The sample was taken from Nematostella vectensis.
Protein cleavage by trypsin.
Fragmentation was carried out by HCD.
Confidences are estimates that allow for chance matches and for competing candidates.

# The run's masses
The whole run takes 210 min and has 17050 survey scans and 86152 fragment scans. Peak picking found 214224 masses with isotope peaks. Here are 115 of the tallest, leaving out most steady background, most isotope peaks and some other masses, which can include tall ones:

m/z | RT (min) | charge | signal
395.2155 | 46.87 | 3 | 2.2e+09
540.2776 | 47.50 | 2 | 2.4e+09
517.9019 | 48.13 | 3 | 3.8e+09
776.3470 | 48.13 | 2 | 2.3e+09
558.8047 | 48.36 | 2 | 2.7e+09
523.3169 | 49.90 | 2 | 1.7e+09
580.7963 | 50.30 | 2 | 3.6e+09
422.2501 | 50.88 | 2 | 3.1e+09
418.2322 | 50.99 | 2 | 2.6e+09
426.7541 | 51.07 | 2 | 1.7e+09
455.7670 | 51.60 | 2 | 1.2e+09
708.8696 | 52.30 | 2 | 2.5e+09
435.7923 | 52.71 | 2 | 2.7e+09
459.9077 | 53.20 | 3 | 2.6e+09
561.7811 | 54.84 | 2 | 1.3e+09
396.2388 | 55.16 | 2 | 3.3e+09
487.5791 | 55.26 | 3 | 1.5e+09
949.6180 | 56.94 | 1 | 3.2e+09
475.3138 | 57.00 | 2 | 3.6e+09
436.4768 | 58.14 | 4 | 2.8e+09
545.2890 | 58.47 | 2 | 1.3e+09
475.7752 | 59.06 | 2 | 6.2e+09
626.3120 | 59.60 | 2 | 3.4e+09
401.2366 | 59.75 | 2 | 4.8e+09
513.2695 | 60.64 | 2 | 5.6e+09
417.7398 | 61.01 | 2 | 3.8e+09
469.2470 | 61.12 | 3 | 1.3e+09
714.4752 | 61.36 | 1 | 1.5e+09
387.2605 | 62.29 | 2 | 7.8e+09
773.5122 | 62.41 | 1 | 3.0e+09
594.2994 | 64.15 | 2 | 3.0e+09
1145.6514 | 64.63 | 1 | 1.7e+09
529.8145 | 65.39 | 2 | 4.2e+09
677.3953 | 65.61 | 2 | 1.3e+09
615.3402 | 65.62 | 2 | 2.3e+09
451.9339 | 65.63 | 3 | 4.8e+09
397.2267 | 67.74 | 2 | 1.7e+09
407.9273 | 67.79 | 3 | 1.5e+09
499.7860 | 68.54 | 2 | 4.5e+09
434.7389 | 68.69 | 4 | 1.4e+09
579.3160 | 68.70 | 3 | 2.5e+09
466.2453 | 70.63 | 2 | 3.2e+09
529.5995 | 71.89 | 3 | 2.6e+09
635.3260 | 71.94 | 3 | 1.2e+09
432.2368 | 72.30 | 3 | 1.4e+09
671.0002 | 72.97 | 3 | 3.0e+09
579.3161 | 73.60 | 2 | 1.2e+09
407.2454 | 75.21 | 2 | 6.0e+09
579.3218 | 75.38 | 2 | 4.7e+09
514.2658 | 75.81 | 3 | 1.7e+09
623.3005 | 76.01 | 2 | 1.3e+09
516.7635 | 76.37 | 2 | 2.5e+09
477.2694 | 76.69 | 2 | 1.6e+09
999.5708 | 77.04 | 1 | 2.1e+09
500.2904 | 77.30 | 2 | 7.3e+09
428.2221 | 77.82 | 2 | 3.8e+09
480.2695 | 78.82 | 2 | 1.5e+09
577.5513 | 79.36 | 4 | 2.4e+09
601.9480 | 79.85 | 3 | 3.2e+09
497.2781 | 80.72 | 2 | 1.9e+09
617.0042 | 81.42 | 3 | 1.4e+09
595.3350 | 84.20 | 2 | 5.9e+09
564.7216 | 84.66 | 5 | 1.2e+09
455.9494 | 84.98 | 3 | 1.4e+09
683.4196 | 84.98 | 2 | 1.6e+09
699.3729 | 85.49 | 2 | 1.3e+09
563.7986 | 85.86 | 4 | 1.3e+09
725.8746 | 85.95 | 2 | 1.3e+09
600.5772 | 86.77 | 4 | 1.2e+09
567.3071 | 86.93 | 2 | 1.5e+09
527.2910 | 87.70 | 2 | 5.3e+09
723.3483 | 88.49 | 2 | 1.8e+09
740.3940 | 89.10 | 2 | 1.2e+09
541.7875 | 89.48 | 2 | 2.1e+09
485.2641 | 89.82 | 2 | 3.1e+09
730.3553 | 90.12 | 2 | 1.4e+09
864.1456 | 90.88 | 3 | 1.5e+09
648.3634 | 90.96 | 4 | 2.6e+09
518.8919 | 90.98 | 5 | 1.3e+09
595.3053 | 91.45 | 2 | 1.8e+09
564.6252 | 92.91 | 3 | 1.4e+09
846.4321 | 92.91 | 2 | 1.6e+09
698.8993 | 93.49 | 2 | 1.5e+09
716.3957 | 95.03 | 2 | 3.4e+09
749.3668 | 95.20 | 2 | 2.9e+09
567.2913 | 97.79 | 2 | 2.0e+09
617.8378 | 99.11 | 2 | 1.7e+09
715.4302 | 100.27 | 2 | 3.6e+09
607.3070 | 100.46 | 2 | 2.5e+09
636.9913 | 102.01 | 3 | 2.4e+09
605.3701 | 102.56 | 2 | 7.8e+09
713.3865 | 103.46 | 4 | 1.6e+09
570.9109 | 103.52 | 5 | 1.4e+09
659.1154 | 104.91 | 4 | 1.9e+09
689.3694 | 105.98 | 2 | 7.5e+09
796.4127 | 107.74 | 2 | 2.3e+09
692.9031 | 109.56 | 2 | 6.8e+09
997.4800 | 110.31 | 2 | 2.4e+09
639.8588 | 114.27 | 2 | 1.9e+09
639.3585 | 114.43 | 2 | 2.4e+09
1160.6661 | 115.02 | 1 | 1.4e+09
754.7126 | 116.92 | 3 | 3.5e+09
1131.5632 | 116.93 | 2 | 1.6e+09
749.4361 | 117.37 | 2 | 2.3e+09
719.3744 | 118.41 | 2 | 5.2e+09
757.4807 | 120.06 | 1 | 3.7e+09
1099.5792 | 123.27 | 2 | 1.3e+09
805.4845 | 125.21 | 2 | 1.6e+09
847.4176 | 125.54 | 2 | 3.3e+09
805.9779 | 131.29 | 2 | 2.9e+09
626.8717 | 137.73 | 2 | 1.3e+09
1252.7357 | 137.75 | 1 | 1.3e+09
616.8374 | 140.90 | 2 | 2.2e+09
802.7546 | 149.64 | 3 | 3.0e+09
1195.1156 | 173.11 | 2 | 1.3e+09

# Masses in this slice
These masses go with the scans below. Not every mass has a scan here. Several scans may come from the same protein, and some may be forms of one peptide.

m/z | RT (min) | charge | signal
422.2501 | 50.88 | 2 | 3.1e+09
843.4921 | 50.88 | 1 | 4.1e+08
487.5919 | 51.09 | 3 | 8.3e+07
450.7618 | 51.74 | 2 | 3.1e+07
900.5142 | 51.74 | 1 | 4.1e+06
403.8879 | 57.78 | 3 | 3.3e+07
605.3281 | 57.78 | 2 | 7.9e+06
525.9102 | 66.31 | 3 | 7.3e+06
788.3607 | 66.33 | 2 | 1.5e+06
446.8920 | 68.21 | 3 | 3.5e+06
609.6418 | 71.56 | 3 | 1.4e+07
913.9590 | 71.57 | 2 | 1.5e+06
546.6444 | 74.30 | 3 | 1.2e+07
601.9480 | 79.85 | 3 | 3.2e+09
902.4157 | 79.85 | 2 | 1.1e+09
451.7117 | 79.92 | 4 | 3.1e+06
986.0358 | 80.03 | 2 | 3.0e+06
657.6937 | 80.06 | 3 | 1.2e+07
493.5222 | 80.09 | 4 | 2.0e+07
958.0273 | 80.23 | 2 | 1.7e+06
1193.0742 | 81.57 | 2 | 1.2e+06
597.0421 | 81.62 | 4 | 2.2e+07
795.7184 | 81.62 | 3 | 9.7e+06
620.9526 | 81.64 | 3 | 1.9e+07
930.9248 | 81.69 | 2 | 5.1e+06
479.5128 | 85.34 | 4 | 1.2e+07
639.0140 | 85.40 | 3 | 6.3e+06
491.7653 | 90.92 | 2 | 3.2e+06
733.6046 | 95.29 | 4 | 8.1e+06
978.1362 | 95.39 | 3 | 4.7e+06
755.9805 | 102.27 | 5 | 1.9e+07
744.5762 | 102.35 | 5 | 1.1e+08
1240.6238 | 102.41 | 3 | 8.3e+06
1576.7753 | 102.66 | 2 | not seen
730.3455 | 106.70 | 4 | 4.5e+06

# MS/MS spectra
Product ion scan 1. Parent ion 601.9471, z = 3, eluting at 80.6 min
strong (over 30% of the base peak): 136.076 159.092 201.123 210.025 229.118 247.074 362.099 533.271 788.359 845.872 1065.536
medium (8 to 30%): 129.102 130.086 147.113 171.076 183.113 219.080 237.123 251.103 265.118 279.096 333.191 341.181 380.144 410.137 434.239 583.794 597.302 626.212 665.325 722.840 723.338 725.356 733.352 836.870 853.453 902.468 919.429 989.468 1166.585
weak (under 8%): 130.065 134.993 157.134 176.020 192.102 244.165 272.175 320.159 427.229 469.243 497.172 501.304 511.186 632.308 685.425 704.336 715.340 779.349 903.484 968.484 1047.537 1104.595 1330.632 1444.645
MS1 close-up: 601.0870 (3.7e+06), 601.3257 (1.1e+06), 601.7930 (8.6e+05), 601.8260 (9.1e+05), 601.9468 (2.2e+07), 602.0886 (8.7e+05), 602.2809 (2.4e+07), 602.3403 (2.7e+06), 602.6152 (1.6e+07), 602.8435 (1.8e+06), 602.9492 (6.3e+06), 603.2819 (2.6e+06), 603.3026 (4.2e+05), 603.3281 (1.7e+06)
Plausible peptides:
  IDMDYTPDKQYTWK (99%)
From: Vitellogenin (NEMVEDRAFT_v1g205229, A7S177)
Annotation: 147.11 = y1 | 333.19 = y2 | 434.24 = y3 | 597.30 = y4 | 725.36 = y5 | 853.45 = y6 | 427.23 = y6++ | 968.48 = y7 | 1065.54 = y8 | 533.27 = y8++ | 1166.59 = y9 | 583.79 = y9++ | 665.33 = y10++ | 722.84 = y11++ | 788.36 = y12++ | 845.87 = y13++ | 229.12 = b2 | 129.10 = y1-H2O | 130.09 = y1-NH3 | 779.35 = y12-H2O++ | 836.87 = y13-H2O++ | 201.12 = a2 | 219.08 = internal DM-CO | 237.12 = internal YT-CO | 247.07 = internal DM | 251.10 = internal DY-CO | 265.12 = internal YT | 279.10 = internal DY | 341.18 = internal PDK | 362.10 = internal DMD | 380.14 = internal DYT | 410.14 = internal MDY | 469.24 = internal PDKQ | 511.19 = internal MDYT | 733.35 = internal PDKQYT | 136.08 = Imm-Y | 159.09 = Imm-W | 723.34 = y11++ iso1

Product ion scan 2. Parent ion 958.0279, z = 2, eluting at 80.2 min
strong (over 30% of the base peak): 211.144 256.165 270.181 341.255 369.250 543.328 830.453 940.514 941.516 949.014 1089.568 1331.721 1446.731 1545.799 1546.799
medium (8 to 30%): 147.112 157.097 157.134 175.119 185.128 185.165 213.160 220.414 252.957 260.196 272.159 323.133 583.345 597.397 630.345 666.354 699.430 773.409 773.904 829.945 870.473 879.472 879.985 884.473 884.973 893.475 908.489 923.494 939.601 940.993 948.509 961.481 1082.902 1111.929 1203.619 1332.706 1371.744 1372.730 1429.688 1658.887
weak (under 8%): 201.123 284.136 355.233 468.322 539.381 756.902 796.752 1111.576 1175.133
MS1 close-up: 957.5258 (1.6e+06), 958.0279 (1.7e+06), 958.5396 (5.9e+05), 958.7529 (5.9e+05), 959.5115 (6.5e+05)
Plausible peptides:
  VGVLVDNKMQMRPWLK with an M+1 precursor (99%)
From: Vitellogenin (NEMVEDRAFT_v1g205229, A7S177)
Annotation: 147.11 = y1 | 260.20 = y2 | 543.33 = y4 | 699.43 = y5 | 1089.57 = y8 | 666.35 = y10++ | 1446.73 = y11 | 1545.80 = y12 | 773.41 = y12++ | 1658.89 = y13 | 829.95 = y13++ | 879.47 = y14++ | 157.10 = b2 | 256.17 = b3 | 369.25 = b4 | 468.32 = b5 | 583.35 = b6 | 884.47 = b15++ | 870.47 = y14-H2O++ | 341.26 = a4 | 949.01 = precursor-NH3++ | 185.17 = internal VL-CO | 213.16 = internal VL | 270.18 = internal GVL | 773.90 = y12++ iso1 | 830.45 = y13++ iso1 | 884.97 = b15++ iso1 | 1546.80 = y12 iso1

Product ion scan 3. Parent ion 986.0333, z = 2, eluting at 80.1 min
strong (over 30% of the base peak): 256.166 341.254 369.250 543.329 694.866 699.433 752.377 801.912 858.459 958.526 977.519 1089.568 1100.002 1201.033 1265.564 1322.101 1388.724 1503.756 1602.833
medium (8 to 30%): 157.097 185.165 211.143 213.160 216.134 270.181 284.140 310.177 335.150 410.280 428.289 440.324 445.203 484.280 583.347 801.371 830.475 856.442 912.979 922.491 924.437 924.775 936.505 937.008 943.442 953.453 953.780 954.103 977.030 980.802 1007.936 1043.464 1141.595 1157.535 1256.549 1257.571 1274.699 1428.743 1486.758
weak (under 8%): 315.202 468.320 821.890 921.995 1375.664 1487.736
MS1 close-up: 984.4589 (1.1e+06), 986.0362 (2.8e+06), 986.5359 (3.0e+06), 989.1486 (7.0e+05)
Plausible peptides:
  VGVLVDNK(+57.02)MQMRPWLK (90%)
From: Vitellogenin (NEMVEDRAFT_v1g205229, A7S177)
Annotation: 543.33 = y4 | 699.43 = y5 | 830.48 = y6 | 958.53 = y7 | 1089.57 = y8 | 1274.70 = y9 | 1388.72 = y10 | 694.87 = y10++ | 1503.76 = y11 | 752.38 = y11++ | 1602.83 = y12 | 801.91 = y12++ | 858.46 = y13++ | 936.51 = y15++ | 157.10 = b2 | 256.17 = b3 | 369.25 = b4 | 468.32 = b5 | 583.35 = b6 | 1141.60 = b10 | 1428.74 = b12 | 856.44 = b14++ | 912.98 = b15++ | 1486.76 = y11-NH3 | 341.25 = a4 | 440.32 = a5 | 977.03 = precursor-H2O++ | 977.52 = precursor-NH3++ | 185.17 = internal VL-CO | 213.16 = internal VL | 270.18 = internal GVL | 284.14 = internal PW | 937.01 = y15++ iso1

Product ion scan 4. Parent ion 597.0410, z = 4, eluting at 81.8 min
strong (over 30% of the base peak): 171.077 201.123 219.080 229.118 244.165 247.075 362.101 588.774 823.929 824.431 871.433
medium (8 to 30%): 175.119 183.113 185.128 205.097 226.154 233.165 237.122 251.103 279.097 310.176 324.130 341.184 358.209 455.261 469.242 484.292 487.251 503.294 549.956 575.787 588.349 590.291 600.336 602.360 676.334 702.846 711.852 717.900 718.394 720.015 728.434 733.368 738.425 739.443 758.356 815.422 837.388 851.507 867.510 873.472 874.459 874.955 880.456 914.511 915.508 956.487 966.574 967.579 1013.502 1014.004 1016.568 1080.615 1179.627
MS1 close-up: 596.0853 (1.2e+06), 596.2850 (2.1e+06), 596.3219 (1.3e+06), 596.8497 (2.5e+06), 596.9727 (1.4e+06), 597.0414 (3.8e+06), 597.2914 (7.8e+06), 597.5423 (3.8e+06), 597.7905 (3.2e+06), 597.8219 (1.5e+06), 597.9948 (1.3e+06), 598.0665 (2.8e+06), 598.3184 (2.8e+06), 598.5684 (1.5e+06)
Against scan 1, this peptide measures about 581.32 Da heavier. Recurring here: scan 1's b2. Shifted by that mass, divided by the ion's charge: scan 1's y1 to 728.43 (y6 here), y2 to 914.51 (y7 here), y6++ to 717.90 (y11++ here), y8++ to 823.93 (y13++ here), y9++ to 874.46 (y14++ here).
Plausible peptides:
  IDMDYTPDKQYTWKIENPK (99%)
From: Vitellogenin (NEMVEDRAFT_v1g205229, A7S177)
Annotation: 244.17 = y2 | 358.21 = y3 | 487.25 = y4 | 600.34 = y5 | 728.43 = y6 | 914.51 = y7 | 717.90 = y11++ | 823.93 = y13++ | 874.46 = y14++ | 1013.50 = y16++ | 229.12 = b2 | 226.15 = y2-H2O | 341.18 = y3-NH3 | 469.24 = y4-H2O | 815.42 = y13-NH3++ | 201.12 = a2 | 362.10 = internal DMD | 874.96 = y14++ iso1 | 1014.00 = y16++ iso1

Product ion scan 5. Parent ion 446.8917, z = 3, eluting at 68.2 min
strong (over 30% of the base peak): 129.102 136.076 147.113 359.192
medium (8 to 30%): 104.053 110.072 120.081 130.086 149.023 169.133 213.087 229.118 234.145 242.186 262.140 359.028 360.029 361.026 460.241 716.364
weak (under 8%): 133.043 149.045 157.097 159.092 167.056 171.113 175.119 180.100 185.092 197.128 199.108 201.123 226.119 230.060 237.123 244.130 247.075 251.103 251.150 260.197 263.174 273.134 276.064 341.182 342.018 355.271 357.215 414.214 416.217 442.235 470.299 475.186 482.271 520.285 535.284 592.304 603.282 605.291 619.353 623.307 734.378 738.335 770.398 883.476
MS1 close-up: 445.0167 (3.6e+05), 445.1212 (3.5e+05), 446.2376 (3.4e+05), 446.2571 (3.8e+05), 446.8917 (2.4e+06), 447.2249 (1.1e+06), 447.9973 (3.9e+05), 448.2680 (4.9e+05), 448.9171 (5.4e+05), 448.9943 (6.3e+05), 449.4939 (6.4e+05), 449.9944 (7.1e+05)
Plausible peptides:
  LKIDMDYTPDK (99%)
From: Vitellogenin (NEMVEDRAFT_v1g205229, A7S177)
Annotation: 147.11 = y1 | 262.14 = y2 | 359.19 = y3 | 180.10 = y3++ | 460.24 = y4 | 623.31 = y5 | 738.34 = y6 | 242.19 = b2 | 355.27 = b3 | 470.30 = b4 | 716.36 = b6 | 129.10 = y1-H2O | 130.09 = y1-NH3 | 244.13 = y2-H2O | 341.18 = y3-H2O | 605.29 = y5-H2O | 169.13 = b3-H2O++ | 171.11 = internal TP-CO | 185.09 = internal PD-CO | 199.11 = internal TP | 201.12 = internal ID-CO | 213.09 = internal PD | 229.12 = internal ID | 247.08 = internal DM | 357.22 = internal KID | 475.19 = internal IDMD | 104.05 = Imm-M | 136.08 = Imm-Y

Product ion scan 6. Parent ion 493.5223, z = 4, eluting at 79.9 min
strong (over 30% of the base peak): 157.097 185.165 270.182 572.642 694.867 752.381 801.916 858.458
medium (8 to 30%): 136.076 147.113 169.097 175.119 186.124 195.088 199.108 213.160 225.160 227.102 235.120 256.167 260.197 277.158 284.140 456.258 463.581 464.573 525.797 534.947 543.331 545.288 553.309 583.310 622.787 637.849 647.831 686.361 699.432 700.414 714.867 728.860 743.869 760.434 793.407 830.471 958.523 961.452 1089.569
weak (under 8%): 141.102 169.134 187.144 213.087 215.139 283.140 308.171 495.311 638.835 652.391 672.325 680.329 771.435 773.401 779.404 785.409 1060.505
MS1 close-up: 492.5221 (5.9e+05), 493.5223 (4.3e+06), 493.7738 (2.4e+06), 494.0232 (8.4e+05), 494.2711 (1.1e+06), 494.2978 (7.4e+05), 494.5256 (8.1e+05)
Same neutral mass as scan 3, in a different charge state and at about the same time. The peaks in common include scan 3's y5, y6, y7, y8, y10++, y11++, y12++ and y13++.
Plausible peptides:
  VGVLVDNK(+57.02)MQMRPWLK (90%)
From: Vitellogenin (NEMVEDRAFT_v1g205229, A7S177)
Annotation: 147.11 = y1 | 260.20 = y2 | 543.33 = y4 | 699.43 = y5 | 830.47 = y6 | 958.52 = y7 | 1089.57 = y8 | 545.29 = y8++ | 637.85 = y9++ | 694.87 = y10++ | 463.58 = y10+++ | 752.38 = y11++ | 801.92 = y12++ | 534.95 = y12+++ | 858.46 = y13++ | 572.64 = y13+++ | 157.10 = b2 | 256.17 = b3 | 686.36 = y10-NH3++ | 743.87 = y11-NH3++ | 793.41 = y12-NH3++ | 185.17 = internal VL-CO | 213.16 = internal VL | 270.18 = internal GVL | 284.14 = internal PW

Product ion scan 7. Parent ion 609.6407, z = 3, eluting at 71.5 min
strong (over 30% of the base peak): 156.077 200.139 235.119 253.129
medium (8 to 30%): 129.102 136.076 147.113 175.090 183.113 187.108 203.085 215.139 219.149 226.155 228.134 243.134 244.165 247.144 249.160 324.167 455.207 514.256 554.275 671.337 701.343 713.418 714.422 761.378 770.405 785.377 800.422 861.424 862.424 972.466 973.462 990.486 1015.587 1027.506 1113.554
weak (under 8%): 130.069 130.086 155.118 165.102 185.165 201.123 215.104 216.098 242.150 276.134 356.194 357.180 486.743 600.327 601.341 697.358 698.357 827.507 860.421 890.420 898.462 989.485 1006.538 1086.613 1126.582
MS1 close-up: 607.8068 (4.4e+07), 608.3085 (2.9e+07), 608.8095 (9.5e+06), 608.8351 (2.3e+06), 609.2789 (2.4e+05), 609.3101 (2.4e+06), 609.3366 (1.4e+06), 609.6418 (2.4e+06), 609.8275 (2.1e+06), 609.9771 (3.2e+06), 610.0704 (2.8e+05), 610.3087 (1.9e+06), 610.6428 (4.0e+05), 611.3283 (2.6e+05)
Plausible peptides:
  IENPKTSQEVFVMAPH (99%)
From: Vitellogenin (NEMVEDRAFT_v1g205229, A7S177)
Annotation: 156.08 = y1 | 253.13 = y2 | 324.17 = y3 | 455.21 = y4 | 554.28 = y5 | 701.34 = y6 | 243.13 = b2 | 357.18 = b3 | 770.41 = b7 | 898.46 = b8 | 1027.51 = b9 | 514.26 = b9++ | 1126.58 = b10 | 235.12 = y2-H2O | 215.14 = a2 | 175.09 = internal MA-CO | 203.09 = internal MA | 216.10 = internal SQ | 219.15 = internal VF-CO | 226.16 = internal PK | 247.14 = internal VF | 671.34 = internal PKTSQE

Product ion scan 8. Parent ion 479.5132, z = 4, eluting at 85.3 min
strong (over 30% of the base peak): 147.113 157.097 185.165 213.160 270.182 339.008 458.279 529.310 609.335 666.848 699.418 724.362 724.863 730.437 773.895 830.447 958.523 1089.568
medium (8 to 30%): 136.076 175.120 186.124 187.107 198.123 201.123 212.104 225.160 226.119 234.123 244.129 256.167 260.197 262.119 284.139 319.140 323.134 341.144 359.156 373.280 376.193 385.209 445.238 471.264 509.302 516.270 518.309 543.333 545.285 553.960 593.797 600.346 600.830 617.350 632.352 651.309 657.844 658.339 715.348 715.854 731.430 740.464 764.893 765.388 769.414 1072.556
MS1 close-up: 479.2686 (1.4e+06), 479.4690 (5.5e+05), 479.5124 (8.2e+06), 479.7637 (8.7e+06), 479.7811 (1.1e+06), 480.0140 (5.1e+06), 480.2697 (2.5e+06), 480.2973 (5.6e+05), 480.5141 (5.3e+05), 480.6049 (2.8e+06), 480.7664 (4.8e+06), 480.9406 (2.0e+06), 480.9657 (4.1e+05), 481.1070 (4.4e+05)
Against scan 3, the neutral mass is about 56.03 Da lighter. Shared peaks include that scan's b2, b3, y4, y7 and y8. Moved by the same mass, divided by the ion's charge: scan 3's y10++ to 666.85, y11++ to 724.36, y12++ to 773.90, y13++ to 830.45.
Plausible peptides:
  VGVLVDN(+0.98)KMQMRPWLK (99%)
From: Vitellogenin (NEMVEDRAFT_v1g205229, A7S177)
Annotation: 147.11 = y1 | 260.20 = y2 | 543.33 = y4 | 958.52 = y7 | 1089.57 = y8 | 545.29 = y8++ | 609.34 = y9++ | 666.85 = y10++ | 724.36 = y11++ | 773.90 = y12++ | 516.27 = y12+++ | 830.45 = y13++ | 553.96 = y13+++ | 157.10 = b2 | 256.17 = b3 | 600.83 = y9-NH3++ | 658.34 = y10-NH3++ | 715.35 = y11-H2O++ | 715.85 = y11-NH3++ | 764.89 = y12-H2O++ | 765.39 = y12-NH3++ | 185.17 = internal VL-CO | 213.16 = internal VL | 244.13 = internal N(+0.98)K | 270.18 = internal GVL | 284.14 = internal PW | 359.16 = internal DN(+0.98)K | 724.86 = y11++ iso1

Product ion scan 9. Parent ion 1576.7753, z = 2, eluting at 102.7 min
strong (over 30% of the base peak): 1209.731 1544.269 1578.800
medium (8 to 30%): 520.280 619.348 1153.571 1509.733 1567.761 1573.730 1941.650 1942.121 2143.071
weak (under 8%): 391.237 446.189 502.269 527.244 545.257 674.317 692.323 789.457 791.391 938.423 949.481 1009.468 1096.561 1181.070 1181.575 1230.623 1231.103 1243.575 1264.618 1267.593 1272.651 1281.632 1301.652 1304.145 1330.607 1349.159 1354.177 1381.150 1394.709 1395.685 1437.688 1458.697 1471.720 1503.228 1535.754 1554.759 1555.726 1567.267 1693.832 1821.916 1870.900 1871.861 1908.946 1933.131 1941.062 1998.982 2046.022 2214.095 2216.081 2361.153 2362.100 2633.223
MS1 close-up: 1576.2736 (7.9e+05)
Plausible peptides:
  TSQEVFVM(+15.99)APHSKDPSIQGFC(+57.02)GIVEIMK with an M+1 precursor (99%)
From: Vitellogenin (NEMVEDRAFT_v1g205229, A7S177)
Annotation: 391.24 = y3 | 520.28 = y4 | 619.35 = y5 | 789.46 = y7 | 949.48 = y8 | 1096.56 = y9 | 1153.57 = y10 | 1281.63 = y11 | 1394.71 = y12 | 1578.80 = y14 | 1693.83 = y15 | 1821.92 = y16 | 1908.95 = y17 | 2046.02 = y18 | 2143.07 = y19 | 2214.10 = y20 | 2361.15 = y21 | 1181.07 = y21++ | 1230.62 = y22++ | 1304.15 = y23++ | 446.19 = b4 | 545.26 = b5 | 692.32 = b6 | 791.39 = b7 | 938.42 = b8 | 1009.47 = b9 | 1243.58 = b11 | 1330.61 = b12 | 1458.70 = b13 | 1573.73 = b14 | 1870.90 = b17 | 1998.98 = b18 | 1381.15 = b25++ | 1437.69 = b26++ | 1503.23 = b27++ | 502.27 = y4-H2O | 1264.62 = y11-NH3 | 527.24 = b5-H2O | 674.32 = b6-H2O | 1509.73 = b14-CH4SO | 1555.73 = b14-H2O | 1544.27 = precursor-CH4SO++ | 1567.27 = precursor-H2O++ | 1567.76 = precursor-NH3++ | 1181.58 = y21++ iso1

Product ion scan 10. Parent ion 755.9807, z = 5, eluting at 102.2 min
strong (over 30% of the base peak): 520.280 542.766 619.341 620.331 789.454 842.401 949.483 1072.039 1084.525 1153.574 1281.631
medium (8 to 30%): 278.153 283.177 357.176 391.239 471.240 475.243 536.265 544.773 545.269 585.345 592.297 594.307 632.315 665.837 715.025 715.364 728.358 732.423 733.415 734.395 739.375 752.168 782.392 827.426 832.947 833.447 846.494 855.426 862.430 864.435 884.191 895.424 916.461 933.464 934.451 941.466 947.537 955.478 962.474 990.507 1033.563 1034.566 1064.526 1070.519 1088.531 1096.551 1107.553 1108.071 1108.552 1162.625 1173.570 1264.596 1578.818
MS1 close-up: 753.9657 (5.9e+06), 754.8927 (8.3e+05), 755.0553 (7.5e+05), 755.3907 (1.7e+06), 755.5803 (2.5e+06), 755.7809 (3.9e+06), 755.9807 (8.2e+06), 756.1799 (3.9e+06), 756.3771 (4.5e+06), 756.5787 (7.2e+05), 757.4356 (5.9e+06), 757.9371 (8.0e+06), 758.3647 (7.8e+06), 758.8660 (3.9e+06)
Plausible peptides:
  (+43.01)-IENPKTSQEVFVM(+15.99)APHSKDPSIQGFC(+57.02)GIVEIMK (45%)
  IENPK(+43.01)TSQEVFVM(+15.99)APHSKDPSIQGFC(+57.02)GIVEIMK (45%)
From: Vitellogenin (NEMVEDRAFT_v1g205229, A7S177)
Annotation for the first candidate: 278.15 = y2 | 391.24 = y3 | 520.28 = y4 | 619.34 = y5 | 732.42 = y6 | 789.45 = y7 | 949.48 = y8 | 475.24 = y8++ | 1096.55 = y9 | 1153.57 = y10 | 1281.63 = y11 | 1578.82 = y14 | 1072.04 = y19++ | 715.03 = y19+++ | 1107.55 = y20++ | 941.47 = b8 | 471.24 = b8++ | 1070.52 = b9 | 934.45 = b16++ | 1264.60 = y11-NH3 | 632.32 = y11-H2O++ | 357.18 = internal QEV | 715.36 = y19+++ iso1

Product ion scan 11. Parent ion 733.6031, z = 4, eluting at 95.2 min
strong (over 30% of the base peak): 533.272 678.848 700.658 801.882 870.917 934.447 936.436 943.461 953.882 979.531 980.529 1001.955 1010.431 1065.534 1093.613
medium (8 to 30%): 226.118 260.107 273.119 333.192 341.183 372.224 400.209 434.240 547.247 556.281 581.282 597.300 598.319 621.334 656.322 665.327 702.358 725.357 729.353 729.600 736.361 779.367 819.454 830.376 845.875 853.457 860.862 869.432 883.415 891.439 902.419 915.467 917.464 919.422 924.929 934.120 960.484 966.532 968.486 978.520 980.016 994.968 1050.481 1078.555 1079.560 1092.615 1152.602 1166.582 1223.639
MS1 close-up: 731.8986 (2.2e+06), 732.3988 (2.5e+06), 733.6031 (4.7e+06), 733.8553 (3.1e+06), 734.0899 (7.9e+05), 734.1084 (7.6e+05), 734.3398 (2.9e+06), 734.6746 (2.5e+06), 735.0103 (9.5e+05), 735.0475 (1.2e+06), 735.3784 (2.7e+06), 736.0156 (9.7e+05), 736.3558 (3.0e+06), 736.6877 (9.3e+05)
Relative to scan 1, this peptide measures about 1127.56 Da heavier. The peaks in common include that scan's y5, y6, y7, y8, y8++, y9, y10++ and y13++.
Plausible peptides:
  MQMRPWLK(+57.02)IDMDYTPDKQYTWK (90%)
From: Vitellogenin (NEMVEDRAFT_v1g205229, A7S177)
Annotation: 333.19 = y2 | 434.24 = y3 | 597.30 = y4 | 725.36 = y5 | 853.46 = y6 | 968.49 = y7 | 1065.53 = y8 | 533.27 = y8++ | 1166.58 = y9 | 665.33 = y10++ | 845.88 = y13++ | 902.42 = y14++ | 994.97 = y15++ | 891.44 = y20+++ | 934.12 = y21+++ | 260.11 = b2 | 547.25 = b4 | 830.38 = b6 | 943.46 = b7 | 621.33 = b9++ | 678.85 = b10++ | 801.88 = b12++ | 883.42 = b13++ | 736.36 = b17+++ | 656.32 = y10-H2O++ | 556.28 = b8-NH3++ | 1223.64 = b9-H2O | 924.93 = b14-H2O++ | 915.47 = a7 | 729.35 = precursor-NH3++++ | 341.18 = internal PDK | 729.60 = precursor-NH3++++ iso1 | 934.45 = y21+++ iso1

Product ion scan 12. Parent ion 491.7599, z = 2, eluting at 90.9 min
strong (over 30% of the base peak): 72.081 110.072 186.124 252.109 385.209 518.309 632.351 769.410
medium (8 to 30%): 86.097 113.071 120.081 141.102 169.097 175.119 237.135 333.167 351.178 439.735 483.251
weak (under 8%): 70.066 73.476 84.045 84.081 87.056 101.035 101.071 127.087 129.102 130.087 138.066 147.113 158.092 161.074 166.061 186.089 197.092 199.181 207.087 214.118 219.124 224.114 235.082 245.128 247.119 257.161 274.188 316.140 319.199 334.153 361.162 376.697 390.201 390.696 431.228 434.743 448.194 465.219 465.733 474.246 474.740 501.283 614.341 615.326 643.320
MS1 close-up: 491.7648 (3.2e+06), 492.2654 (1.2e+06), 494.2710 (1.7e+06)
Plausible peptides:
  NVHNPFVR (90%)
From: Vitellogenin (NEMVEDRAFT_v1g205229, A7S177)
Annotation: 175.12 = y1 | 274.19 = y2 | 518.31 = y4 | 632.35 = y5 | 769.41 = y6 | 385.21 = y6++ | 434.74 = y7++ | 214.12 = b2 | 351.18 = b3 | 465.22 = b4 | 158.09 = y1-NH3 | 257.16 = y2-NH3 | 501.28 = y4-NH3 | 615.33 = y5-NH3 | 376.70 = y6-NH3++ | 197.09 = b2-NH3 | 333.17 = b3-H2O | 334.15 = b3-NH3 | 448.19 = b4-NH3 | 87.06 = a1 | 186.12 = a2 | 483.25 = precursor-NH3++ | 224.11 = internal HN-CO | 237.14 = internal VH | 245.13 = internal PF | 252.11 = internal HN | 70.07 = Imm-P | 72.08 = Imm-V | 110.07 = Imm-H | 120.08 = Imm-F

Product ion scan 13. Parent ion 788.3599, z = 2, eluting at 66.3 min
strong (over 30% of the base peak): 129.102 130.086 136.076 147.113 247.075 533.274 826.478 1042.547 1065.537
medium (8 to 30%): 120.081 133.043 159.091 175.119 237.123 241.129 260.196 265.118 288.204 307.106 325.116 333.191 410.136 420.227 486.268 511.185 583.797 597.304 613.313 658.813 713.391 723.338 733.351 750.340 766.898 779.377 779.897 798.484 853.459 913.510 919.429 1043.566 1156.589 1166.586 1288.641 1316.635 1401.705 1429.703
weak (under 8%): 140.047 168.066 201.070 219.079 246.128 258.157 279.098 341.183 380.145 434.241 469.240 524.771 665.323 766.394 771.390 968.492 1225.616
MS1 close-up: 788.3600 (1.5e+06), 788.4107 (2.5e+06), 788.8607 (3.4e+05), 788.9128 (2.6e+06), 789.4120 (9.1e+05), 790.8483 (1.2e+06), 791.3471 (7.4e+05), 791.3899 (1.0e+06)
Relative to scan 1, the neutral mass is about 228.11 Da lighter. The peaks in common include that scan's y4, y6, y7, y8, y8++, y9, y9++ and y10++.
Plausible peptides:
  MDYTPDKQYTWK (99%)
From: Vitellogenin (NEMVEDRAFT_v1g205229, A7S177)
Annotation: 147.11 = y1 | 333.19 = y2 | 434.24 = y3 | 597.30 = y4 | 853.46 = y6 | 968.49 = y7 | 1065.54 = y8 | 533.27 = y8++ | 1166.59 = y9 | 583.80 = y9++ | 665.32 = y10++ | 247.08 = b2 | 410.14 = b3 | 511.19 = b4 | 129.10 = y1-H2O | 130.09 = y1-NH3 | 219.08 = a2 | 237.12 = internal YT-CO | 265.12 = internal YT | 279.10 = internal DY | 341.18 = internal PDK | 380.15 = internal DYT | 420.23 = internal KQY | 469.24 = internal PDKQ | 733.35 = internal PDKQYT | 136.08 = Imm-Y | 159.09 = Imm-W

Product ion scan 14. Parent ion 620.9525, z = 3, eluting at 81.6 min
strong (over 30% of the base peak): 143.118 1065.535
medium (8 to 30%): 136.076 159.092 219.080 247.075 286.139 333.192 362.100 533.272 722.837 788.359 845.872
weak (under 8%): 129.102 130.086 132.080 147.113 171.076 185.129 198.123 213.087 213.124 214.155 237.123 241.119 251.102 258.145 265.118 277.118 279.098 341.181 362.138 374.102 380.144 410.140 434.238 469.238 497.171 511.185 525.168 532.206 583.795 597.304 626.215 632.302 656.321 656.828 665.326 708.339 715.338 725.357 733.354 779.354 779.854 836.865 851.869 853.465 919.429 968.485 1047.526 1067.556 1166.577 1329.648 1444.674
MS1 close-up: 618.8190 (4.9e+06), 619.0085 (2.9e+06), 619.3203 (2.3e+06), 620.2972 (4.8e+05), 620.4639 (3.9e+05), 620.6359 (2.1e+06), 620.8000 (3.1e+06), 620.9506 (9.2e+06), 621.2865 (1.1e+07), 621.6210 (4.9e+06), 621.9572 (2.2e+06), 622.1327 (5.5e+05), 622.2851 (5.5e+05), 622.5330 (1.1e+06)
Against scan 1, the neutral mass is about 57.02 Da heavier. Shared peaks include that scan's y8, y8++, y9, y9++, y10++, y11++, y12++ and y13++. Moved by the same mass: that scan's b2 to 286.14.
Plausible peptides:
  (+57.02)-IDMDYTPDKQYTWK (85%)
  other (15%)
From: Vitellogenin (NEMVEDRAFT_v1g205229, A7S177)
Annotation: 147.11 = y1 | 333.19 = y2 | 434.24 = y3 | 597.30 = y4 | 725.36 = y5 | 853.47 = y6 | 968.49 = y7 | 1065.54 = y8 | 533.27 = y8++ | 1166.58 = y9 | 583.80 = y9++ | 1329.65 = y10 | 665.33 = y10++ | 1444.67 = y11 | 722.84 = y11++ | 788.36 = y12++ | 845.87 = y13++ | 286.14 = b2 | 532.21 = b4 | 129.10 = y1-H2O | 130.09 = y1-NH3 | 708.34 = y5-NH3 | 1047.53 = y8-H2O | 656.32 = y10-H2O++ | 779.35 = y12-H2O++ | 779.85 = y12-NH3++ | 836.87 = y13-H2O++ | 143.12 = a1 | 258.15 = a2 | 213.09 = internal PD | 219.08 = internal DM-CO | 237.12 = internal YT-CO | 247.08 = internal DM | 251.10 = internal DY-CO | 265.12 = internal YT | 279.10 = internal DY | 341.18 = internal PDK | 362.10 = internal DMD | 380.14 = internal DYT | 410.14 = internal MDY | 469.24 = internal PDKQ | 511.19 = internal MDYT | 525.17 = internal DMDY | 632.30 = internal PDKQY | 733.35 = internal PDKQYT | 136.08 = Imm-Y | 159.09 = Imm-W | 656.83 = y10-H2O++ iso1

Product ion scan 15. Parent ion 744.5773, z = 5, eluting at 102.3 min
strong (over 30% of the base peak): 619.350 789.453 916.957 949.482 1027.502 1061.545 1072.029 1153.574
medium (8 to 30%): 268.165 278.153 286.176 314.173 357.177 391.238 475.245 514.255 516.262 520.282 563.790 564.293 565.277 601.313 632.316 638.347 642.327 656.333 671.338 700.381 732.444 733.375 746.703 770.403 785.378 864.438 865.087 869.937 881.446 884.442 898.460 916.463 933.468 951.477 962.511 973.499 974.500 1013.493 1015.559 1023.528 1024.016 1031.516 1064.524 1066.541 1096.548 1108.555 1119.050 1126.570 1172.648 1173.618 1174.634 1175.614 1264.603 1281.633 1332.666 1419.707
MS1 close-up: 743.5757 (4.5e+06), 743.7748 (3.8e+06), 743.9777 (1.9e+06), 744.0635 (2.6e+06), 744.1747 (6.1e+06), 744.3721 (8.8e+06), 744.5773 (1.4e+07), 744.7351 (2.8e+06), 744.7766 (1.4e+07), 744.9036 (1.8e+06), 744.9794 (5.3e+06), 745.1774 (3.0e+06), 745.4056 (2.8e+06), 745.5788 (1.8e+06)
Plausible peptides:
  IENPKTSQEVFVMAPHSKDPSIQGFC(+57.02)GIVEIMK with an M+2 precursor (99%)
From: Vitellogenin (NEMVEDRAFT_v1g205229, A7S177)
Annotation: 278.15 = y2 | 391.24 = y3 | 520.28 = y4 | 619.35 = y5 | 732.44 = y6 | 789.45 = y7 | 949.48 = y8 | 475.25 = y8++ | 1096.55 = y9 | 1153.57 = y10 | 1281.63 = y11 | 1072.03 = y19++ | 864.44 = y23+++ | 357.18 = b3 | 770.40 = b7 | 898.46 = b8 | 1027.50 = b9 | 514.26 = b9++ | 1126.57 = b10 | 563.79 = b10++ | 1066.54 = b29+++ | 1264.60 = y11-NH3 | 632.32 = y11-H2O++ | 881.45 = b8-NH3 | 1108.56 = b10-H2O | 565.28 = internal PHSKD | 671.34 = internal PKTSQE | 564.29 = b10++ iso1

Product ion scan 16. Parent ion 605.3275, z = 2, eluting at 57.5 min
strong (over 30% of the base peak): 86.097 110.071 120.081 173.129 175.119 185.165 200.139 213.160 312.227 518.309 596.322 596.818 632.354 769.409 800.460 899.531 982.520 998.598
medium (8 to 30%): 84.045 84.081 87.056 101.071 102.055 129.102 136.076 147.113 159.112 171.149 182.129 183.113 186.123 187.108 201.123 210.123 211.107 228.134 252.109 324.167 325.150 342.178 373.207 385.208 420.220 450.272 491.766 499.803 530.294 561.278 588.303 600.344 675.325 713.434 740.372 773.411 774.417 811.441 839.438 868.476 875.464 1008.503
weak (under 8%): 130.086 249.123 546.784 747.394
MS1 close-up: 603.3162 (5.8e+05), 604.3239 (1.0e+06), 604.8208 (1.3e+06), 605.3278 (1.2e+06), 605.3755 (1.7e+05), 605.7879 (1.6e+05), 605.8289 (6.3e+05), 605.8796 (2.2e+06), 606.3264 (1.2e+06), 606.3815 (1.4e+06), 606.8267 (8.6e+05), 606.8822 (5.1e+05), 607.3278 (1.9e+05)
Against scan 12, this peptide measures about 227.14 Da heavier. The peaks in common include that scan's y1, y4, y5, y6 and y6++.
Plausible peptides:
  QVNVHNPFVR (99%)
From: Vitellogenin (NEMVEDRAFT_v1g205229, A7S177)
Annotation: 175.12 = y1 | 518.31 = y4 | 632.35 = y5 | 769.41 = y6 | 385.21 = y6++ | 868.48 = y7 | 982.52 = y8 | 491.77 = y8++ | 228.13 = b2 | 342.18 = b3 | 210.12 = b2-H2O | 211.11 = b2-NH3 | 324.17 = b3-H2O | 325.15 = b3-NH3 | 561.28 = b5-NH3 | 675.33 = b6-NH3 | 101.07 = a1 | 200.14 = a2 | 596.32 = precursor-H2O++ | 596.82 = precursor-NH3++ | 252.11 = internal HN | 84.05 = Imm-Q-NH3 | 87.06 = Imm-N | 110.07 = Imm-H | 120.08 = Imm-F

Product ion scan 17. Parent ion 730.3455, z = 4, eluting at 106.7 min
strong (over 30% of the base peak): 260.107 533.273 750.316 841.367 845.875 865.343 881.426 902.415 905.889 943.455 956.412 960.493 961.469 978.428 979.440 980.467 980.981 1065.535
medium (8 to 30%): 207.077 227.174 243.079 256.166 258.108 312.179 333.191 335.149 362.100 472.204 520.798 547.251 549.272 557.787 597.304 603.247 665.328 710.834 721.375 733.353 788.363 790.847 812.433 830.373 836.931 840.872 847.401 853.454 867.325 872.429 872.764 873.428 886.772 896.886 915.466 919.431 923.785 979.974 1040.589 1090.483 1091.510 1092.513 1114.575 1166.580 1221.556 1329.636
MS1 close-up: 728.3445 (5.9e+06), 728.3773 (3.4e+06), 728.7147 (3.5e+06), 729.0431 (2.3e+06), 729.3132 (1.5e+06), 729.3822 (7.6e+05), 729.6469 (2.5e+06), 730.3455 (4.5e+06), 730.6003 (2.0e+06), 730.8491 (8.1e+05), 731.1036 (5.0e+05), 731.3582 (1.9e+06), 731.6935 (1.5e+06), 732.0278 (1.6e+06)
Relative to scan 11, the neutral mass is about 13.03 Da lighter. Recurring here: that scan's y4, y6, y8, y8++, y9, y10++, y13++ and y14++.
Plausible peptides:
  MQM(+15.99)RPWLK(+27.99)IDMDYTPDKQYTWK (65%)
  MQMRP(+15.99)WLK(+27.99)IDMDYTPDKQYTWK (10%)
  MQMRPWLK(+27.99)IDM(+15.99)DYTPDKQYTWK (5%)
  MQMRPW(+15.99)LK(+27.99)IDMDYTPDKQYTWK (5%)
  other (15%)
From: Vitellogenin (NEMVEDRAFT_v1g205229, A7S177)
Annotation for the first candidate: 333.19 = y2 | 597.30 = y4 | 853.45 = y6 | 1065.54 = y8 | 533.27 = y8++ | 1166.58 = y9 | 1329.64 = y10 | 665.33 = y10++ | 788.36 = y12++ | 845.88 = y13++ | 902.42 = y14++ | 980.47 = y15++ | 260.11 = b2 | 243.08 = b2-NH3 | 549.27 = b8-H2O++ | 362.10 = internal DMD | 733.35 = internal PDKQYT

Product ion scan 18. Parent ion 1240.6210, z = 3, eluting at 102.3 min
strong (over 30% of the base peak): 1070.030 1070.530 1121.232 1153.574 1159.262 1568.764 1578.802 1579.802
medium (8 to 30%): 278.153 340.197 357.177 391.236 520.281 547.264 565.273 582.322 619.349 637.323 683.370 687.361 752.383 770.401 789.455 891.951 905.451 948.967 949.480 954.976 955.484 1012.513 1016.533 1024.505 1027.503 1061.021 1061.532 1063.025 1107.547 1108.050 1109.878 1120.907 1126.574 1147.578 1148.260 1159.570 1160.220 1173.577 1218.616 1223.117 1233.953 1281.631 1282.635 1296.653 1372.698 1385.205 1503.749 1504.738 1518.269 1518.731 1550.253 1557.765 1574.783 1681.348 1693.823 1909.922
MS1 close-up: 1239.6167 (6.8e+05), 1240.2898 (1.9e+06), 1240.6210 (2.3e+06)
Plausible peptides:
  IENPKTSQEVFVMAPHSKDPSIQGFC(+57.02)GIVEIMK with an M+3 precursor (90%)
  IENPKTSQEVFVMAPHSKDPSIQ(+0.98)GFC(+57.02)GIVEIMK with an M+2 precursor (5%)
From: Vitellogenin (NEMVEDRAFT_v1g205229, A7S177)
Annotation for the first candidate: 278.15 = y2 | 391.24 = y3 | 520.28 = y4 | 619.35 = y5 | 789.46 = y7 | 949.48 = y8 | 1153.57 = y10 | 1281.63 = y11 | 1578.80 = y14 | 1693.82 = y15 | 954.98 = y17++ | 1107.55 = y20++ | 357.18 = b3 | 582.32 = b5 | 683.37 = b6 | 770.40 = b7 | 1027.50 = b9 | 1126.57 = b10 | 637.32 = b11++ | 1372.70 = b12 | 1503.75 = b13 | 752.38 = b13++ | 1574.78 = b14 | 1012.51 = b18++ | 1070.03 = b19++ | 1218.62 = b22++ | 1282.64 = b23++ | 1063.03 = y19-H2O++ | 1557.77 = b14-NH3 | 1061.02 = b19-H2O++ | 1233.95 = precursor-NH3+++ | 340.20 = internal NPK | 565.27 = internal PHSKD | 955.48 = y17++ iso1 | 1070.53 = b19++ iso1 | 1108.05 = y20++ iso1 | 1579.80 = y14 iso1

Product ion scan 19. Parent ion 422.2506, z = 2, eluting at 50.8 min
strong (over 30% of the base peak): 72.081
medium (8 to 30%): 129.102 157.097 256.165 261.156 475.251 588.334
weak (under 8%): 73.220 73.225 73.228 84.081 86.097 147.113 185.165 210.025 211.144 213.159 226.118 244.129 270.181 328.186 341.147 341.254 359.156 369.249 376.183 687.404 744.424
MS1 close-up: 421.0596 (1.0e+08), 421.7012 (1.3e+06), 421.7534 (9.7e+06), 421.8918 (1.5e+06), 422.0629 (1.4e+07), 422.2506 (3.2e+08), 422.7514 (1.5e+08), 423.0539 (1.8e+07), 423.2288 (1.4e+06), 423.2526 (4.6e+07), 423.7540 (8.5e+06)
Compared with scan 3, this peptide measures about 1127.57 Da lighter. Recurring here: scan 3's b2, b3 and b4. Moved by the same mass: that scan's y10 to 261.16 (y2 here), y11 to 376.18 (y3 here).
Plausible peptides:
  VGVLVDNK (99%)
From: Vitellogenin (NEMVEDRAFT_v1g205229, A7S177)
Annotation: 147.11 = y1 | 261.16 = y2 | 376.18 = y3 | 475.25 = y4 | 588.33 = y5 | 687.40 = y6 | 744.42 = y7 | 157.10 = b2 | 256.17 = b3 | 369.25 = b4 | 244.13 = y2-NH3 | 359.16 = y3-NH3 | 129.10 = a2 | 341.25 = a4 | 185.17 = internal VL-CO | 213.16 = internal VL | 270.18 = internal GVL | 328.19 = internal LVD | 72.08 = Imm-V | 84.08 = Imm-K-NH3 | 86.10 = Imm-L/I

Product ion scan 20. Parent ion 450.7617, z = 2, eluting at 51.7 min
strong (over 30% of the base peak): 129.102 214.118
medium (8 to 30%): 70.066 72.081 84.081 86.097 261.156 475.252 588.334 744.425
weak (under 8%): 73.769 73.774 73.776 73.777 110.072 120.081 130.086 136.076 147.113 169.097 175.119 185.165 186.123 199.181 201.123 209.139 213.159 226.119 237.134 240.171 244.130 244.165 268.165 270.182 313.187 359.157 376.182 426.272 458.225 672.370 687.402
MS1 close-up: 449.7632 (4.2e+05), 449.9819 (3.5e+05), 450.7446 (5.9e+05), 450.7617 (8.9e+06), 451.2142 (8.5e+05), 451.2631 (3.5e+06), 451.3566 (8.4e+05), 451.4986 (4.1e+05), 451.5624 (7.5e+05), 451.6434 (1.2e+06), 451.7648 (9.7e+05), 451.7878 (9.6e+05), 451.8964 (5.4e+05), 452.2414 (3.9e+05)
Against scan 19, the neutral mass is about 57.02 Da heavier. Shared peaks include that scan's y1, y2, y3, y4, y5, y6 and y7. Moved by the same mass: scan 19's b2 to 214.12, b3 to 313.19, b4 to 426.27.
Plausible peptides:
  (+57.02)-VGVLVDNK (90%)
From: Vitellogenin (NEMVEDRAFT_v1g205229, A7S177)
Annotation: 147.11 = y1 | 261.16 = y2 | 376.18 = y3 | 475.25 = y4 | 588.33 = y5 | 687.40 = y6 | 744.43 = y7 | 214.12 = b2 | 313.19 = b3 | 426.27 = b4 | 130.09 = y1-NH3 | 244.13 = y2-NH3 | 359.16 = y3-NH3 | 458.23 = y4-NH3 | 129.10 = a1 | 186.12 = a2 | 185.17 = internal VL-CO | 213.16 = internal VL | 270.18 = internal GVL | 72.08 = Imm-V | 84.08 = Imm-K-NH3 | 86.10 = Imm-L/I

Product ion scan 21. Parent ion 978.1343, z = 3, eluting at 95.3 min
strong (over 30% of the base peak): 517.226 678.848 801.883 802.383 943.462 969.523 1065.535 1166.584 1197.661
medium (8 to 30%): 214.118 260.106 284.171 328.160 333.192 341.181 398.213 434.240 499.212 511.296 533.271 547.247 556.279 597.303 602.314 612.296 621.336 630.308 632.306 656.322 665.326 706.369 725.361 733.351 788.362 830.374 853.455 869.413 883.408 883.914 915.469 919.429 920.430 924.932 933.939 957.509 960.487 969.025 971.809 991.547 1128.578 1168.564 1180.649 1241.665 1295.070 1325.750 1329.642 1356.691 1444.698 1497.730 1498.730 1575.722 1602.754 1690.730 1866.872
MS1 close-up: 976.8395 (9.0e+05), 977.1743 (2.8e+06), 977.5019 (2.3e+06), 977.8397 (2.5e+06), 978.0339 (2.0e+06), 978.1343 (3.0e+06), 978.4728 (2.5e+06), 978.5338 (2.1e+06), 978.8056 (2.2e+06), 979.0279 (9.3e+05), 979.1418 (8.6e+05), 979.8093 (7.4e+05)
Relative to scan 11, this peptide measures about 1.00 Da heavier. Shared peaks include that scan's y3, y4, y5, y6, y8, y8++, y9 and y10++. Shifted by that mass, divided by the ion's charge: scan 11's b13++ to 883.91.
Plausible peptides:
  MQMRPWLK(+58.01)IDMDYTPDKQYTWK (75%)
  other (25%)
From: Vitellogenin (NEMVEDRAFT_v1g205229, A7S177), if the peptide is right
Annotation: 333.19 = y2 | 434.24 = y3 | 597.30 = y4 | 725.36 = y5 | 853.46 = y6 | 1065.54 = y8 | 533.27 = y8++ | 1166.58 = y9 | 1329.64 = y10 | 665.33 = y10++ | 1575.72 = y12 | 788.36 = y12++ | 1690.73 = y13 | 260.11 = b2 | 547.25 = b4 | 830.37 = b6 | 943.46 = b7 | 883.91 = b13++ | 656.32 = y10-H2O++ | 556.28 = b8-H2O++ | 802.38 = a6 | 915.47 = a7 | 341.18 = internal PDK | 632.31 = internal PDKQY | 733.35 = internal PDKQYT

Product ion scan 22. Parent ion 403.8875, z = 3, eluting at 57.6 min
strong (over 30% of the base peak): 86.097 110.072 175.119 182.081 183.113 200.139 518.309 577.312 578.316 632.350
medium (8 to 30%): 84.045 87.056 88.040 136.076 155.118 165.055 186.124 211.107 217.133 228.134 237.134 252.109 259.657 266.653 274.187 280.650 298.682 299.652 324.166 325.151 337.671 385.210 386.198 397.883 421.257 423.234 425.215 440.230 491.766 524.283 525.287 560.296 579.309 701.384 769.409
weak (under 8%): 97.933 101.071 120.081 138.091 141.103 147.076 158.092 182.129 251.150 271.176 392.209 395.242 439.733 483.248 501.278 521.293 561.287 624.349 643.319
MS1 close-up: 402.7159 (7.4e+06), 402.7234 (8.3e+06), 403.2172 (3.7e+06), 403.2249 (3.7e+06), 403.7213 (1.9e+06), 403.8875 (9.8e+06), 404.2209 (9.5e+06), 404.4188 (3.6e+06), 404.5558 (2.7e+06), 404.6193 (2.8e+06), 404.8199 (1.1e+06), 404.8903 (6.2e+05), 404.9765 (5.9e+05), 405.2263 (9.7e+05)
Same neutral mass as scan 16, at another charge and at about the same time. The peaks in common include that scan's b2, y1, y4, y5, y6, y6++ and y8++.
Plausible peptides:
  QVNVHNPFVR (99%)
From: Vitellogenin (NEMVEDRAFT_v1g205229, A7S177)
Annotation: 175.12 = y1 | 274.19 = y2 | 421.26 = y3 | 518.31 = y4 | 259.66 = y4++ | 632.35 = y5 | 769.41 = y6 | 385.21 = y6++ | 491.77 = y8++ | 228.13 = b2 | 158.09 = y1-NH3 | 501.28 = y4-NH3 | 483.25 = y8-NH3++ | 211.11 = b2-NH3 | 324.17 = b3-H2O | 325.15 = b3-NH3 | 423.23 = b4-H2O | 560.30 = b5-H2O | 561.29 = b5-NH3 | 280.65 = b5-H2O++ | 337.67 = b6-H2O++ | 386.20 = b7-H2O++ | 101.07 = a1 | 200.14 = a2 | 397.88 = precursor-H2O+++ | 237.13 = internal VH | 252.11 = internal HN | 84.05 = Imm-Q-NH3 | 87.06 = Imm-N | 110.07 = Imm-H | 120.08 = Imm-F

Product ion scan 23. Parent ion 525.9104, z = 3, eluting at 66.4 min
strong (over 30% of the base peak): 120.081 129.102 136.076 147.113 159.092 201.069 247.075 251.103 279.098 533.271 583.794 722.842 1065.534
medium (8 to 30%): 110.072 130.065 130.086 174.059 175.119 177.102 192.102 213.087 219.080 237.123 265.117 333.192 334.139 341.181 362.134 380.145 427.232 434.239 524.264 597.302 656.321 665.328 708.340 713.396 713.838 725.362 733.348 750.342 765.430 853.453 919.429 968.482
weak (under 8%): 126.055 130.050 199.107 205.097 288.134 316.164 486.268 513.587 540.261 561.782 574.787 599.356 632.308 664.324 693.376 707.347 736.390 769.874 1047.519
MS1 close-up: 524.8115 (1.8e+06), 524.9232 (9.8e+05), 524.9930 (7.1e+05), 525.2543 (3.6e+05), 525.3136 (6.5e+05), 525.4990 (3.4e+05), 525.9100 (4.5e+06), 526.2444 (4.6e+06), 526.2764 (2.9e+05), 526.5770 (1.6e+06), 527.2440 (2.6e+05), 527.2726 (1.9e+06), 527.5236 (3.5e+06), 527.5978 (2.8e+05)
Same neutral mass as scan 13, at another charge and at about the same time. The peaks in common include scan 13's y3, y4, y6, y7, y8, y8++, y9++ and y10++.
Plausible peptides:
  MDYTPDKQYTWK (99%)
From: Vitellogenin (NEMVEDRAFT_v1g205229, A7S177)
Annotation: 147.11 = y1 | 333.19 = y2 | 434.24 = y3 | 597.30 = y4 | 725.36 = y5 | 853.45 = y6 | 427.23 = y6++ | 968.48 = y7 | 1065.53 = y8 | 533.27 = y8++ | 583.79 = y9++ | 665.33 = y10++ | 722.84 = y11++ | 247.08 = b2 | 129.10 = y1-H2O | 130.09 = y1-NH3 | 316.16 = y2-NH3 | 707.35 = y5-H2O | 708.34 = y5-NH3 | 1047.52 = y8-H2O | 524.26 = y8-H2O++ | 574.79 = y9-H2O++ | 656.32 = y10-H2O++ | 713.84 = y11-H2O++ | 219.08 = a2 | 199.11 = internal TP | 213.09 = internal PD | 237.12 = internal YT-CO | 251.10 = internal DY-CO | 265.12 = internal YT | 279.10 = internal DY | 288.13 = internal TW | 341.18 = internal PDK | 362.13 = internal DYT-H2O | 380.15 = internal DYT | 733.35 = internal PDKQYT | 136.08 = Imm-Y | 159.09 = Imm-W

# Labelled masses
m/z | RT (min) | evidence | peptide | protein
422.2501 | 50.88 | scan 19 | VGVLVDNK | Vitellogenin (A7S177)
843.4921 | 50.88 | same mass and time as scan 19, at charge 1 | VGVLVDNK | Vitellogenin (A7S177)
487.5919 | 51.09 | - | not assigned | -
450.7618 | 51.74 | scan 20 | (+57.02)-VGVLVDNK | Vitellogenin (A7S177)
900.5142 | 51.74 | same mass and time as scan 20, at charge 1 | (+57.02)-VGVLVDNK | Vitellogenin (A7S177)
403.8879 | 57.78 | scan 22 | QVNVHNPFVR | Vitellogenin (A7S177)
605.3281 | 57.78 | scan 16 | QVNVHNPFVR | Vitellogenin (A7S177)
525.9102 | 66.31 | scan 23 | MDYTPDKQYTWK | Vitellogenin (A7S177)
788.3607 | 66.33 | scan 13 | MDYTPDKQYTWK | Vitellogenin (A7S177)
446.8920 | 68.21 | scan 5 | LKIDMDYTPDK | Vitellogenin (A7S177)
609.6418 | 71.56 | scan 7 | IENPKTSQEVFVMAPH | Vitellogenin (A7S177)
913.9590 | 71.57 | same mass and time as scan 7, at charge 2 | IENPKTSQEVFVMAPH | Vitellogenin (A7S177)
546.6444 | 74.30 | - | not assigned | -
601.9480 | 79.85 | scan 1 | IDMDYTPDKQYTWK | Vitellogenin (A7S177)
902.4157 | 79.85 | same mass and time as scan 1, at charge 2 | IDMDYTPDKQYTWK | Vitellogenin (A7S177)
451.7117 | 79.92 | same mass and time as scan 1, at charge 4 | IDMDYTPDKQYTWK | Vitellogenin (A7S177)
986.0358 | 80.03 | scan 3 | VGVLVDNK(+57.02)MQMRPWLK | Vitellogenin (A7S177)
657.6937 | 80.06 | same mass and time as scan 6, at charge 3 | VGVLVDNK(+57.02)MQMRPWLK | Vitellogenin (A7S177)
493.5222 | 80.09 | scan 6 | VGVLVDNK(+57.02)MQMRPWLK | Vitellogenin (A7S177)
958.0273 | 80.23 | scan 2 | VGVLVDNKMQMRPWLK with an M+1 precursor | Vitellogenin (A7S177)
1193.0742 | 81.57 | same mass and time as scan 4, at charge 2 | IDMDYTPDKQYTWKIENPK | Vitellogenin (A7S177)
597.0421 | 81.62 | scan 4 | IDMDYTPDKQYTWKIENPK | Vitellogenin (A7S177)
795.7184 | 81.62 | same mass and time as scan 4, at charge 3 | IDMDYTPDKQYTWKIENPK | Vitellogenin (A7S177)
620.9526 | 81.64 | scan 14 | (+57.02)-IDMDYTPDKQYTWK | Vitellogenin (A7S177)
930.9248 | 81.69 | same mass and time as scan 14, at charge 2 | (+57.02)-IDMDYTPDKQYTWK | Vitellogenin (A7S177)
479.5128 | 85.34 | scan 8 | VGVLVDN(+0.98)KMQMRPWLK | Vitellogenin (A7S177)
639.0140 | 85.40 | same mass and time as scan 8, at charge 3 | VGVLVDN(+0.98)KMQMRPWLK | Vitellogenin (A7S177)
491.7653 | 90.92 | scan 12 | NVHNPFVR | Vitellogenin (A7S177)
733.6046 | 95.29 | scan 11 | MQMRPWLK(+57.02)IDMDYTPDKQYTWK | Vitellogenin (A7S177)
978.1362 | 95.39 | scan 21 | MQMRPWLK(+58.01)IDMDYTPDKQYTWK (uncertain) | Vitellogenin (A7S177), if the peptide is right
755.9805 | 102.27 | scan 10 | (+43.01)-IENPKTSQEVFVM(+15.99)APHSKDPSIQGFC(+57.02)GIVEIMK (site uncertain) | Vitellogenin (A7S177)
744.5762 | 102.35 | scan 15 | IENPKTSQEVFVMAPHSKDPSIQGFC(+57.02)GIVEIMK with an M+2 precursor | Vitellogenin (A7S177)
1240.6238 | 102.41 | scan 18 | IENPKTSQEVFVMAPHSKDPSIQGFC(+57.02)GIVEIMK with an M+3 precursor | Vitellogenin (A7S177)
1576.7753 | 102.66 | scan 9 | TSQEVFVM(+15.99)APHSKDPSIQGFC(+57.02)GIVEIMK with an M+1 precursor | Vitellogenin (A7S177)
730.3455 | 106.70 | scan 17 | MQM(+15.99)RPWLK(+27.99)IDMDYTPDKQYTWK (site uncertain) | Vitellogenin (A7S177)

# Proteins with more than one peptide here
- Scans 1, 2, 3, 4, 5, 6, 7, 8, 9, 10, 11, 12, 13, 14, 15, 16, 17, 18, 19, 20, 22 and 23: 12 peptides of Vitellogenin (NEMVEDRAFT_v1g205229, A7S177). These scans cover residues 969-1041 of its 1488 residues. Scan 21 may belong here too.